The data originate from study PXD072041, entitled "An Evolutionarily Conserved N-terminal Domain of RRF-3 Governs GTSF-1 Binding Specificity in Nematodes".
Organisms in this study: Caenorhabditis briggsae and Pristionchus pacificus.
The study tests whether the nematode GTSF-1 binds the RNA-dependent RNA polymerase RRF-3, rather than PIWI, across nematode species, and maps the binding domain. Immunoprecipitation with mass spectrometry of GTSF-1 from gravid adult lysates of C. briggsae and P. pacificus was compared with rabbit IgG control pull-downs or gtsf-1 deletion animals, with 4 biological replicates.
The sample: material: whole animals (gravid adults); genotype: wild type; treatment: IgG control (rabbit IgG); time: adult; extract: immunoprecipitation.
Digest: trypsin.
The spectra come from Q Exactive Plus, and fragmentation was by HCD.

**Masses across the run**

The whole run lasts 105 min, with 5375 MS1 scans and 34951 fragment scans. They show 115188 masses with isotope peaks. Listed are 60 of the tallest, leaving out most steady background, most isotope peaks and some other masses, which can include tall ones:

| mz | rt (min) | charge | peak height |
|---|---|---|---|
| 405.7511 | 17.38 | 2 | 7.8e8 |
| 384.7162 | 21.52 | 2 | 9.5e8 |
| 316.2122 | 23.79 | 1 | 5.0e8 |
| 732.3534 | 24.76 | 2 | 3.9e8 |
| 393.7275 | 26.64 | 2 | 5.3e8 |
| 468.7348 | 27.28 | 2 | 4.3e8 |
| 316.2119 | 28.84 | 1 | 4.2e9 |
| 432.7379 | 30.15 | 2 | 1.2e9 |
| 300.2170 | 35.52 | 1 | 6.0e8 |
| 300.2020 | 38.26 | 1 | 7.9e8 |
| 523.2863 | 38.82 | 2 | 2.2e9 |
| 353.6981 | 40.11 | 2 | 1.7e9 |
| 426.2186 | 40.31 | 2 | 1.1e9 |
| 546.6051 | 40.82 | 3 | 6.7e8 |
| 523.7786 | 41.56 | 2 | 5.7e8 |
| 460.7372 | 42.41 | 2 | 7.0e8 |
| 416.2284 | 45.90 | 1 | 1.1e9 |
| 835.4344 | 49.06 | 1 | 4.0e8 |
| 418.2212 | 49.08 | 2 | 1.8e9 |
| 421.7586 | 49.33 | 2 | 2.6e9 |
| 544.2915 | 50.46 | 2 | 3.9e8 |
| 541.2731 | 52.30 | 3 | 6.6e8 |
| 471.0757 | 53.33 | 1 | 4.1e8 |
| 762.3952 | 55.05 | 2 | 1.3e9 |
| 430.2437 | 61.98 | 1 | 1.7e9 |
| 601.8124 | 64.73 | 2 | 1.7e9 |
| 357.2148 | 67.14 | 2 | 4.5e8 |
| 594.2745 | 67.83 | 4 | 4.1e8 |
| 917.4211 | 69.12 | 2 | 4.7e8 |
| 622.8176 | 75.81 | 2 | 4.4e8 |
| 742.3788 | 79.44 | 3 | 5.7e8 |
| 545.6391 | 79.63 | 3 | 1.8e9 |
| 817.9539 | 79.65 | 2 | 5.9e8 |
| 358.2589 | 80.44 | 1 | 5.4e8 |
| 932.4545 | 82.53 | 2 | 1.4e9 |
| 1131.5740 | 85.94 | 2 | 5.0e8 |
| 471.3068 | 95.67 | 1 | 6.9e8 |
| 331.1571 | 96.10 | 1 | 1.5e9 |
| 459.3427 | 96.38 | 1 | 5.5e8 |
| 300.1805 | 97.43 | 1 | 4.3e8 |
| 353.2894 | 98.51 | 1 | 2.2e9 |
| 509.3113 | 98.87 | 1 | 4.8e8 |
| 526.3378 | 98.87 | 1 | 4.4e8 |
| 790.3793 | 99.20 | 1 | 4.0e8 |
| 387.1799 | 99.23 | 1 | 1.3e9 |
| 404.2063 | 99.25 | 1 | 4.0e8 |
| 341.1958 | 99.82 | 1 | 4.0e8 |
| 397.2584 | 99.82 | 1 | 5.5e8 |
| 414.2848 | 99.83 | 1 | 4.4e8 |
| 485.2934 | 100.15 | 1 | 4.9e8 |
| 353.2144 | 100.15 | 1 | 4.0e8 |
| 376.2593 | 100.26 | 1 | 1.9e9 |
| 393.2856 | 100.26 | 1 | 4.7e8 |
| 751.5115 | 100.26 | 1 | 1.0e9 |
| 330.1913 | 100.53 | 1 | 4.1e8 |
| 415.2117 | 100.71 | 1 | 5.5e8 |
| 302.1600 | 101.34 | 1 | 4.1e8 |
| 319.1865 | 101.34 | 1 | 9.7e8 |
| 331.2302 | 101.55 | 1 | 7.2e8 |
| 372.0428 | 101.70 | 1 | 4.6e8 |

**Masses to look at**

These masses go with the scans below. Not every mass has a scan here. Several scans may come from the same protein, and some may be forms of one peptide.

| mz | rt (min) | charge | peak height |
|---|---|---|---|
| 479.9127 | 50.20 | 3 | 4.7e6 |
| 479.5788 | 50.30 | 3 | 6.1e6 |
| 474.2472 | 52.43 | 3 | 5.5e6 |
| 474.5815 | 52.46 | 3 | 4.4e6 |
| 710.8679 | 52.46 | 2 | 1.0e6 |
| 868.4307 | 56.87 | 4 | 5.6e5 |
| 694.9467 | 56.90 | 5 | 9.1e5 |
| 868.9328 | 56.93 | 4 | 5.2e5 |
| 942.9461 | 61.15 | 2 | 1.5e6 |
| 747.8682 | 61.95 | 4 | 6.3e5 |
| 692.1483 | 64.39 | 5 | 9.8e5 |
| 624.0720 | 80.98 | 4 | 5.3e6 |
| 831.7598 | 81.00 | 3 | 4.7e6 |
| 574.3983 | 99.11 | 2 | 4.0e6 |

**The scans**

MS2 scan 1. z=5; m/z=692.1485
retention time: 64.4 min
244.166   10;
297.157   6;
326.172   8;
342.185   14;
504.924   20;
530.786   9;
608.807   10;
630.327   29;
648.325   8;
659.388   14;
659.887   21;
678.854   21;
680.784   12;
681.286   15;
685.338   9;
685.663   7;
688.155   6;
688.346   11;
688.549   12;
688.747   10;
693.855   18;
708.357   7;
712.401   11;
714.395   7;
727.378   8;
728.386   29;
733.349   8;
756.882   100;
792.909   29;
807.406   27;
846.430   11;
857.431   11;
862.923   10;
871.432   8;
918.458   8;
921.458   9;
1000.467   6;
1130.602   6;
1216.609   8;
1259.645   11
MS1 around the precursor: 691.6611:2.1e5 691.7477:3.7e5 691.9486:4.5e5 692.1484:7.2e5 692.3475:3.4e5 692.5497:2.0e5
Shortlist:
* MPLPDQVHIVEPVEEQTPAQPHSEHKQEPK isolated at M+2 [very likely, 90%]
From: 40S ribosomal protein S3 (WBGene00114199, A0A454XWB4, Pristionchus pacificus)
Marked peaks: y(2) = 244.17, y(10) = 1216.61, y(10)^2 = 608.81, y(12)^2 = 708.36, y(13)^2 = 756.88, y(13)^3 = 504.92, y(14)^2 = 807.41, y(15)^2 = 871.43, y(22)^3 = 846.43, b(3) = 342.19, b(8) = 918.46, b(10) = 1130.60, b(11) = 1259.65, b(11)^2 = 630.33, b(12)^2 = 678.85, b(13)^2 = 728.39, b(14)^2 = 792.91, b(15)^2 = 857.43, b(16)^2 = 921.46, y(15)-NH3^2 = 862.92, precursor-NH3^5 = 688.35, int PAQ = 297.16, int LPD = 326.17, precursor-NH3^5 M+1 = 688.55, precursor-NH3^5 M+2 = 688.75

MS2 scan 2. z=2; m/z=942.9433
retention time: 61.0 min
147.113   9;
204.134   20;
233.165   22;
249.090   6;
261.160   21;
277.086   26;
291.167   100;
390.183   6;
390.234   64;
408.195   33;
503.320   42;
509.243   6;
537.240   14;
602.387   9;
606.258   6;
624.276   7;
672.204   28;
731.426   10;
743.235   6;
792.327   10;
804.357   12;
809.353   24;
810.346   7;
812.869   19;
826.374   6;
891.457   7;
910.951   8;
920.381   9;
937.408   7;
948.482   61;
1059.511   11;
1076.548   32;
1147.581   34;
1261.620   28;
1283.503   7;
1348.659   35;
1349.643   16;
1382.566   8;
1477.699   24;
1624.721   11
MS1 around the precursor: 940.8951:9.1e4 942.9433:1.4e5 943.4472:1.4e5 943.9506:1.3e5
Shortlist:
* FIM[Oxidation]ESNAQGC[Carbamidomethyl]EVIVSGK [near certain, 99%]
From: 40S ribosomal protein S3 (WBGene00114199, A0A454XWB4, Pristionchus pacificus)
Marked peaks: y(1) = 147.11, y(2) = 204.13, y(3) = 291.17, y(4) = 390.23, y(5) = 503.32, y(6) = 602.39, y(7) = 731.43, y(8) = 891.46, y(9) = 948.48, y(10) = 1076.55, y(11) = 1147.58, y(12) = 1261.62, y(13) = 1348.66, y(14) = 1477.70, y(15) = 1624.72, y(15)^2 = 812.87, b(2) = 261.16, b(3) = 408.20, b(4) = 537.24, b(5) = 624.28, b(7) = 809.35, b(8) = 937.41, b(11) = 1283.50, b(12) = 1382.57, y(10)-NH3 = 1059.51, y(15)-NH3^2 = 804.36, b(3)-H2O = 390.18, b(5)-H2O = 606.26, b(7)-NH3 = 792.33, b(8)-NH3 = 920.38, a(2) = 233.17, a(4) = 509.24, precursor-CH4SO^2 = 910.95, int M[Oxidation]E-CO = 249.09, int M[Oxidation]E = 277.09

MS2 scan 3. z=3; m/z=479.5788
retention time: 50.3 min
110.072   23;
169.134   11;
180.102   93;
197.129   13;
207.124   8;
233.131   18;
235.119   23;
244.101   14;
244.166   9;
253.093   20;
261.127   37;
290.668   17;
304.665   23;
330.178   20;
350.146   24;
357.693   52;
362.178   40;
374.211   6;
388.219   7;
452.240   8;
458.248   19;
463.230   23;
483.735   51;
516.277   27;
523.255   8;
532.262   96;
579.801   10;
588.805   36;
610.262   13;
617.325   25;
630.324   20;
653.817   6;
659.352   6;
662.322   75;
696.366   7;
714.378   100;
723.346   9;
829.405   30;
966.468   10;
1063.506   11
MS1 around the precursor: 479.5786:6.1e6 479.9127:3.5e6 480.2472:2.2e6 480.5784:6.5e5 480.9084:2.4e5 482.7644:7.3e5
Shortlist:
* IM[Oxidation]LPHDPTGASGPK [near certain, 99%]
From: 40S ribosomal protein S3 (WBGene00114199, A0A454XWB4, Pristionchus pacificus)
Marked peaks: y(2) = 244.17, y(4) = 388.22, y(6) = 516.28, y(7) = 617.33, y(8) = 714.38, y(8)^2 = 357.69, y(9) = 829.41, y(10) = 966.47, y(10)^2 = 483.74, y(11)^2 = 532.26, y(12)^2 = 588.81, y(13)^2 = 662.32, b(2) = 261.13, b(3) = 374.21, b(5)^2 = 304.67, b(6) = 723.35, b(6)^2 = 362.18, y(8)-H2O = 696.37, y(11)-H2O^2 = 523.26, y(12)-H2O^2 = 579.80, y(13)-CH4SO^2 = 630.32, b(2)-CH4SO = 197.13, b(6)-CH4SO = 659.35, a(2) = 233.13, precursor-CH4SO^3 = 458.25, int PH-CO = 207.12, int PH = 235.12, int HD = 253.09, int PHD = 350.15, int LPHD = 463.23, imm. H = 110.07

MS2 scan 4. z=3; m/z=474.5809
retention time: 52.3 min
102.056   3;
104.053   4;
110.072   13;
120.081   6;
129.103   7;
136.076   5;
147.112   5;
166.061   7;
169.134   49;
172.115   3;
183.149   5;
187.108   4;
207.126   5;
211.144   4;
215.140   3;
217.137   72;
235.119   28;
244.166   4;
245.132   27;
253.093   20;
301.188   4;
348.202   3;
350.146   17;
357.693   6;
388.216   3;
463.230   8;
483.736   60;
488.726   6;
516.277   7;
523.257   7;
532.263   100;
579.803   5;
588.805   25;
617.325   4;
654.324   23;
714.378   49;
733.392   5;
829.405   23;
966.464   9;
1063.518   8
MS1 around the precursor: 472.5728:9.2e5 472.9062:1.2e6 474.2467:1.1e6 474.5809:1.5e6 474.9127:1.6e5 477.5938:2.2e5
Shortlist:
* IMLPHDPTGASGPK isolated at M+1 [near certain, 99%]
From: 40S ribosomal protein S3 (WBGene00114199, A0A454XWB4, Pristionchus pacificus)
Marked peaks: y(1) = 147.11, y(2) = 244.17, y(3) = 301.19, y(4) = 388.22, y(6) = 516.28, y(7) = 617.33, y(8) = 714.38, y(8)^2 = 357.69, y(9) = 829.41, y(10) = 966.46, y(10)^2 = 483.74, y(11) = 1063.52, y(11)^2 = 532.26, y(12)^2 = 588.81, y(13)^2 = 654.32, b(2) = 245.13, y(1)-H2O = 129.10, y(11)-H2O^2 = 523.26, y(12)-H2O^2 = 579.80, a(2) = 217.14, int LP-CO = 183.15, int PH-CO = 207.13, int LP = 211.14, int PH = 235.12, int HD = 253.09, int LPH = 348.20, int PHD = 350.15, int LPHD = 463.23, imm. M = 104.05, imm. H = 110.07

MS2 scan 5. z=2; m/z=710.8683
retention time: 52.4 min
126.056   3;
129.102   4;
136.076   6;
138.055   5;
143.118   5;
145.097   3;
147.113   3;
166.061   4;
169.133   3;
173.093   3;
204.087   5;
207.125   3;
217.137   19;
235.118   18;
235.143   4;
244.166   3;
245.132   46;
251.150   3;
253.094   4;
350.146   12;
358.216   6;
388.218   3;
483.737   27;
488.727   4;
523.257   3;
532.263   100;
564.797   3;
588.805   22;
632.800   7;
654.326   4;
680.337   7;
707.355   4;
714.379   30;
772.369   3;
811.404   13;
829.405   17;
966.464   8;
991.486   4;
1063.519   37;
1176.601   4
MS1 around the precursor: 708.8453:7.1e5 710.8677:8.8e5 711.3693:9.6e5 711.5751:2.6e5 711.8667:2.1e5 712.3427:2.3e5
Against scan 3, the neutral mass is about 15.99 Da lighter. Shared peaks include scan 3's y(2), y(4), y(8), y(9), y(10), y(10)^2, y(11)^2 and y(12)^2. Moved by the same mass, divided by the ion's charge: that scan's b(2) to 245.13, b(3) to 358.22, b(6) to 707.36, y(13)^2 to 654.33.
Shortlist:
* IMLPHDPTGASGPK [near certain, 99%]
From: 40S ribosomal protein S3 (WBGene00114199, A0A454XWB4, Pristionchus pacificus)
Marked peaks: y(1) = 147.11, y(2) = 244.17, y(4) = 388.22, y(8) = 714.38, y(9) = 829.41, y(10) = 966.46, y(10)^2 = 483.74, y(11) = 1063.52, y(11)^2 = 532.26, y(12) = 1176.60, y(12)^2 = 588.81, y(13)^2 = 654.33, b(2) = 245.13, b(3) = 358.22, b(6) = 707.36, y(1)-H2O = 129.10, y(11)-H2O^2 = 523.26, a(2) = 217.14, int PH-CO = 207.13, int PH = 235.12, int HD = 253.09, int PHD = 350.15

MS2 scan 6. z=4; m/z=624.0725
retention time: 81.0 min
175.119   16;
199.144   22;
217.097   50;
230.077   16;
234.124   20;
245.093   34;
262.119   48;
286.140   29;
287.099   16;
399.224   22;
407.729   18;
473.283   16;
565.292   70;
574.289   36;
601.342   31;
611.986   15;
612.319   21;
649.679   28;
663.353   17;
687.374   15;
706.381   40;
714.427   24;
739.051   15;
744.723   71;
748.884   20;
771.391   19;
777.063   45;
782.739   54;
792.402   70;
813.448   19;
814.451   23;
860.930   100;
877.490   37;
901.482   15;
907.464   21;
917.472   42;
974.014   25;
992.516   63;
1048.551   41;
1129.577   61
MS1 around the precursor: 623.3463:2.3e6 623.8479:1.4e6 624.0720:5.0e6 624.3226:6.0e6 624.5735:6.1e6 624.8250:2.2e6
Shortlist:
* FNDGLLIHSGNPVHDYIQQAVR [near certain, 99%]
From: 40S ribosomal protein S3 (WBGene00114199, A0A454XWB4, Pristionchus pacificus)
Marked peaks: y(1) = 175.12, y(4) = 473.28, y(5) = 601.34, y(6) = 714.43, y(7) = 877.49, y(8) = 992.52, y(9) = 1129.58, y(9)^2 = 565.29, y(11)^2 = 663.35, y(13)^2 = 748.88, y(14)^2 = 792.40, y(15)^2 = 860.93, y(15)^3 = 574.29, y(16)^2 = 917.47, y(16)^3 = 611.99, y(17)^2 = 974.01, y(17)^3 = 649.68, y(18)^3 = 687.37, y(19)^3 = 706.38, y(20)^3 = 744.72, y(21)^3 = 782.74, b(2) = 262.12, b(2)-NH3 = 245.09, a(2) = 234.12, int ND = 230.08, int DGL = 286.14, int NDG = 287.10, int DGLL = 399.22, y(16)^3 M+1 = 612.32

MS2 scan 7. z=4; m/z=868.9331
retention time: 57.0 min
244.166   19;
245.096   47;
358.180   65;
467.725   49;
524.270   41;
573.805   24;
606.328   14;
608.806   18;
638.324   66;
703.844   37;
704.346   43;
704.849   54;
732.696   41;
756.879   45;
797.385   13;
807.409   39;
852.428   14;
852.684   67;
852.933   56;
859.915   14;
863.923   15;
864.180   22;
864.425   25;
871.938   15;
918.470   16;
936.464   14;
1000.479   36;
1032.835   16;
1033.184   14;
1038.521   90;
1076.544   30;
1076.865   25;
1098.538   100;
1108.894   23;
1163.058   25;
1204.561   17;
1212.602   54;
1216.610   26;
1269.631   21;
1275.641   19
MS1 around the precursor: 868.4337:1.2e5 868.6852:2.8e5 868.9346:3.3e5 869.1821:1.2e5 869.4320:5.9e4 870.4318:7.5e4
Shortlist:
* M[Oxidation]PLPDQVHIVEPVEEQTPAQPHSEHKQEPK isolated at M+2 [toss-up, 60%]
* MP[Oxidation]LPDQVHIVEPVEEQTPAQPHSEHKQEPK isolated at M+2 [long shot, 30%]
From: 40S ribosomal protein S3 (WBGene00114199, A0A454XWB4, Pristionchus pacificus)
Marked peaks, assuming the first: y(2) = 244.17, y(10) = 1216.61, y(10)^2 = 608.81, y(13)^2 = 756.88, y(14)^2 = 807.41, y(17)^2 = 1000.48, y(19)^2 = 1098.54, y(19)^3 = 732.70, y(20)^2 = 1163.06, y(21)^2 = 1212.60, y(27)^3 = 1038.52, b(2) = 245.10, b(3) = 358.18, b(7) = 797.39, b(8)^2 = 467.73, b(9)^2 = 524.27, b(10)^2 = 573.81, b(11) = 1275.64, b(11)^2 = 638.32, precursor-CH4SO^4 = 852.43, precursor-H2O^4 = 863.92, precursor-NH3^4 = 864.18, precursor-CH4SO^4 M+1 = 852.68, precursor-CH4SO^4 M+2 = 852.93, precursor-NH3^4 M+1 = 864.43

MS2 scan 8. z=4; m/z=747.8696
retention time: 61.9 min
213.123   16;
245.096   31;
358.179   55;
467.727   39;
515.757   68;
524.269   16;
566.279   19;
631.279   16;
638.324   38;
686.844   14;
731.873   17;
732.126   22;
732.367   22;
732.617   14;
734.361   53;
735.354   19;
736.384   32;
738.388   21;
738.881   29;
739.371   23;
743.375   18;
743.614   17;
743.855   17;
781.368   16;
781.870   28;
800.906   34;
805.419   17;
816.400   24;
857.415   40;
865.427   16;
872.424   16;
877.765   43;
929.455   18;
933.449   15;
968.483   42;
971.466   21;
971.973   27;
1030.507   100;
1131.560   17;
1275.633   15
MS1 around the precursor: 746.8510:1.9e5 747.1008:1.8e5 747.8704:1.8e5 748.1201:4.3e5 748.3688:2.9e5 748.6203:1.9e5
Shortlist:
* M[Oxidation]PLPDQVHIVEPVEEQTPAQPHSEHK [near certain, 98%]
From: 40S ribosomal protein S3 (WBGene00114199, A0A454XWB4, Pristionchus pacificus)
Marked peaks: y(6) = 734.36, y(8) = 933.45, y(9) = 1030.51, y(9)^2 = 515.76, y(10) = 1131.56, y(10)^2 = 566.28, y(15)^2 = 857.42, y(17)^2 = 971.47, y(23)^3 = 877.77, b(2) = 245.10, b(3) = 358.18, b(8)^2 = 467.73, b(9)^2 = 524.27, b(11) = 1275.63, b(11)^2 = 638.32, b(12)^2 = 686.84, b(13)^2 = 736.38, b(14)^2 = 800.91, b(15)^2 = 865.43, b(16)^2 = 929.46, precursor-CH4SO^4 = 731.87, precursor-NH3^4 = 743.61, precursor-CH4SO^4 M+1 = 732.13, y(17)^2 M+1 = 971.97

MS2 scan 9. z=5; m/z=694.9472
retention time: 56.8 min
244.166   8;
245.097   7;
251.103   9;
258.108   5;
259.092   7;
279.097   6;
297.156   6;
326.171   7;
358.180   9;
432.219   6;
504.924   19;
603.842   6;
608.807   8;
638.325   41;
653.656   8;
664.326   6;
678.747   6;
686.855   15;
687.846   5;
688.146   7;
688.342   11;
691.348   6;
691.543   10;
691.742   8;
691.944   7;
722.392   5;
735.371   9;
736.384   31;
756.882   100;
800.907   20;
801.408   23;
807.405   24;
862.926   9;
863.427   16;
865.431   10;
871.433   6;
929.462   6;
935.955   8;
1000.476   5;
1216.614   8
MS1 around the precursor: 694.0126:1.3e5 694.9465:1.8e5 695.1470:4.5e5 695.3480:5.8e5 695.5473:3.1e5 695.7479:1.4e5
Against scan 8, this peptide measures about 482.25 Da heavier. The peaks in common include scan 8's b(2), b(3), b(11)^2, b(12)^2, b(13)^2, b(14)^2, b(15)^2 and b(16)^2. Moved by the same mass, divided by the ion's charge: that scan's y(6) to 1216.61 (y(10) here), y(9)^2 to 756.88 (y(13)^2 here), y(10)^2 to 807.41 (y(14)^2 here).
Shortlist:
* M[Oxidation]PLPDQVHIVEPVEEQTPAQPHSEHKQEPK [very likely, 90%]
From: 40S ribosomal protein S3 (WBGene00114199, A0A454XWB4, Pristionchus pacificus)
Marked peaks: y(2) = 244.17, y(10) = 1216.61, y(10)^2 = 608.81, y(13)^2 = 756.88, y(13)^3 = 504.92, y(14)^2 = 807.41, y(15)^2 = 871.43, y(16)^2 = 935.96, y(17)^2 = 1000.48, b(2) = 245.10, b(3) = 358.18, b(11)^2 = 638.33, b(12)^2 = 686.86, b(13)^2 = 736.38, b(14)^2 = 800.91, b(15)^2 = 865.43, b(16)^2 = 929.46, y(11)-NH3^2 = 664.33, y(15)-NH3^2 = 862.93, precursor-H2O^5 = 691.35, precursor-NH3^5 = 691.54, int EQ = 258.11, int EE = 259.09, int PAQ = 297.16, int LPD = 326.17, precursor-NH3^5 M+1 = 691.74, precursor-NH3^5 M+2 = 691.94, b(14)^2 M+1 = 801.41, y(15)-NH3^2 M+1 = 863.43

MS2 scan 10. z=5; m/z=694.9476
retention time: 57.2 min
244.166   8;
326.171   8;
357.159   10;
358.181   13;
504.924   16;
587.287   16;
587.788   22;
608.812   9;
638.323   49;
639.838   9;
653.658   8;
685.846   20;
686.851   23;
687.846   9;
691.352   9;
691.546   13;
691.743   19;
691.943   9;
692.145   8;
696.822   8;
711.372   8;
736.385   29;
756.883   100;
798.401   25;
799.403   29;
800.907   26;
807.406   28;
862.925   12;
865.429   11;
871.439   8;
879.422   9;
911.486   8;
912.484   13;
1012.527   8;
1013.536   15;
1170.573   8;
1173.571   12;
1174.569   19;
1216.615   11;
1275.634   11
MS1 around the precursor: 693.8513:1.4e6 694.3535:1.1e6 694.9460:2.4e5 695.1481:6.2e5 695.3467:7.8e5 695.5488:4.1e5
The same precursor as scan 9 and at about the same time. The peaks in common include scan 9's b(15)^2, y(2), y(10), y(10)^2, y(13)^2, y(13)^3, y(14)^2 and y(15)^2.
Shortlist:
* M[Oxidation]PLPDQVHIVEPVEEQTPAQPHSEHKQEPK [very likely, 90%]
From: 40S ribosomal protein S3 (WBGene00114199, A0A454XWB4, Pristionchus pacificus)
Marked peaks: y(2) = 244.17, y(10) = 1216.62, y(10)^2 = 608.81, y(13)^2 = 756.88, y(13)^3 = 504.92, y(14)^2 = 807.41, y(15)^2 = 871.44, b(3) = 358.18, b(11) = 1275.63, b(11)^2 = 638.32, b(12)^2 = 686.85, b(13)^2 = 736.39, b(14)^2 = 800.91, b(15)^2 = 865.43, y(14)-H2O^2 = 798.40, y(15)-NH3^2 = 862.93, precursor-H2O^5 = 691.35, precursor-NH3^5 = 691.55, int LPD = 326.17, precursor-NH3^5 M+1 = 691.74, precursor-NH3^5 M+2 = 691.94, precursor-NH3^5 M+3 = 692.15

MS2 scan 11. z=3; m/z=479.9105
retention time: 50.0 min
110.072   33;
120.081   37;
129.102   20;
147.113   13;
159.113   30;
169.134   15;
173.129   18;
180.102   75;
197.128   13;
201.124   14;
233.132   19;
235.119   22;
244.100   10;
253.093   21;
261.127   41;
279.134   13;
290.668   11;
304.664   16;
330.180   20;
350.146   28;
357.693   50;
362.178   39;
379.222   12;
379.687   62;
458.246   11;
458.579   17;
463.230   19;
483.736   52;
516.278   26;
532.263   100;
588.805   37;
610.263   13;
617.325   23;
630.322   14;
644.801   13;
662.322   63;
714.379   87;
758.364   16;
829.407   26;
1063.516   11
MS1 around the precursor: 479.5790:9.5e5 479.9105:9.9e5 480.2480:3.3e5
Shortlist:
* IM[Oxidation]LPHDPTGASGPK isolated at M+1 [very likely, 90%]
From: 40S ribosomal protein S3 (WBGene00114199, A0A454XWB4, Pristionchus pacificus)
Marked peaks: y(1) = 147.11, y(6) = 516.28, y(7) = 617.33, y(8) = 714.38, y(8)^2 = 357.69, y(9) = 829.41, y(10)^2 = 483.74, y(11) = 1063.52, y(11)^2 = 532.26, y(12)^2 = 588.81, y(13)^2 = 662.32, b(2) = 261.13, b(5)^2 = 304.66, b(6)^2 = 362.18, y(1)-H2O = 129.10, y(13)-CH4SO^2 = 630.32, b(2)-CH4SO = 197.13, a(2) = 233.13, precursor-CH4SO^3 = 458.25, int PH = 235.12, int HD = 253.09, int PHD = 350.15, int LPHD = 463.23, imm. H = 110.07, precursor-CH4SO^3 M+1 = 458.58

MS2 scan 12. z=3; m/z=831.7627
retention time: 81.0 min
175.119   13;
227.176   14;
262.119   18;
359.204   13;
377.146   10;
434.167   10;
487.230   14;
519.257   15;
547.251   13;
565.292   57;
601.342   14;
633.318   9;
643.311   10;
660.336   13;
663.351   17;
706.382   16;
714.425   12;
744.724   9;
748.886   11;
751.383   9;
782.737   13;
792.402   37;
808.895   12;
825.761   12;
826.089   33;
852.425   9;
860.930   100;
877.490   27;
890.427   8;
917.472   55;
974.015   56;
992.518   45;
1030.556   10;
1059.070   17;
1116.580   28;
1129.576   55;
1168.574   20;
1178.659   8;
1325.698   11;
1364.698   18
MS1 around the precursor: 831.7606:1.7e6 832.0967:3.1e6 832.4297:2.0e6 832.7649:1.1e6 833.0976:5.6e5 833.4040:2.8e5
The same neutral mass as scan 6, in a different charge state and at about the same time. Recurring here: that scan's y(13)^2, y(14)^2, y(15)^2, y(16)^2, y(17)^2, y(19)^3, y(20)^3 and y(21)^3.
Shortlist:
* FNDGLLIHSGNPVHDYIQQAVR [near certain, 99%]
From: 40S ribosomal protein S3 (WBGene00114199, A0A454XWB4, Pristionchus pacificus)
Marked peaks: y(1) = 175.12, y(5) = 601.34, y(6) = 714.43, y(7) = 877.49, y(8) = 992.52, y(9) = 1129.58, y(9)^2 = 565.29, y(11) = 1325.70, y(11)^2 = 663.35, y(13)^2 = 748.89, y(14)^2 = 792.40, y(15)^2 = 860.93, y(16)^2 = 917.47, y(17)^2 = 974.02, y(18)^2 = 1030.56, y(19)^2 = 1059.07, y(19)^3 = 706.38, y(20)^2 = 1116.58, y(20)^3 = 744.72, y(21)^3 = 782.74, b(2) = 262.12, b(3) = 377.15, b(4) = 434.17, b(5) = 547.25, b(6) = 660.34, b(11) = 1168.57, b(12)^2 = 633.32, b(13) = 1364.70, b(14)^2 = 751.38, b(15)^2 = 808.90, b(16)^2 = 890.43, y(15)-NH3^2 = 852.43, b(6)-NH3 = 643.31, b(10)-NH3^2 = 519.26, precursor-H2O^3 = 825.76, precursor-NH3^3 = 826.09, int LL = 227.18

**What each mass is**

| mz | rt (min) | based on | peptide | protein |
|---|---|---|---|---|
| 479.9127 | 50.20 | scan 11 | IM[Oxidation]LPHDPTGASGPK isolated at M+1 | 40S ribosomal protein S3 (A0A454XWB4) |
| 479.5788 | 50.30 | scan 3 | IM[Oxidation]LPHDPTGASGPK | 40S ribosomal protein S3 (A0A454XWB4) |
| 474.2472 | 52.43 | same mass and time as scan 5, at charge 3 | IMLPHDPTGASGPK | 40S ribosomal protein S3 (A0A454XWB4) |
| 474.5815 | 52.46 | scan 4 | IMLPHDPTGASGPK isolated at M+1 | 40S ribosomal protein S3 (A0A454XWB4) |
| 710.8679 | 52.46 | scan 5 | IMLPHDPTGASGPK | 40S ribosomal protein S3 (A0A454XWB4) |
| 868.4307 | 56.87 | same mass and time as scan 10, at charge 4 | M[Oxidation]PLPDQVHIVEPVEEQTPAQPHSEHKQEPK | 40S ribosomal protein S3 (A0A454XWB4) |
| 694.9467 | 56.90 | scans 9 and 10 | M[Oxidation]PLPDQVHIVEPVEEQTPAQPHSEHKQEPK | 40S ribosomal protein S3 (A0A454XWB4) |
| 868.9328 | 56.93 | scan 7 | M[Oxidation]PLPDQVHIVEPVEEQTPAQPHSEHKQEPK isolated at M+2 (site uncertain) | 40S ribosomal protein S3 (A0A454XWB4) |
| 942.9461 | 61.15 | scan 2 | FIM[Oxidation]ESNAQGC[Carbamidomethyl]EVIVSGK | 40S ribosomal protein S3 (A0A454XWB4) |
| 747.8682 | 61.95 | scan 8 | M[Oxidation]PLPDQVHIVEPVEEQTPAQPHSEHK | 40S ribosomal protein S3 (A0A454XWB4) |
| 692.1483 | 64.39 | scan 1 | MPLPDQVHIVEPVEEQTPAQPHSEHKQEPK isolated at M+2 | 40S ribosomal protein S3 (A0A454XWB4) |
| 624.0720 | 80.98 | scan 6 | FNDGLLIHSGNPVHDYIQQAVR | 40S ribosomal protein S3 (A0A454XWB4) |
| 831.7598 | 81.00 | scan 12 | FNDGLLIHSGNPVHDYIQQAVR | 40S ribosomal protein S3 (A0A454XWB4) |
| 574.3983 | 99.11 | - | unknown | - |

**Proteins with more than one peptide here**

- Scans 1, 2, 3, 4, 5, 6, 7, 8, 9, 10, 11 and 12: 5 peptides of 40S ribosomal protein S3 (WBGene00114199, A0A454XWB4, Pristionchus pacificus). These scans cover residues 127-143, 154-175 and 190-233 of its 249 residues.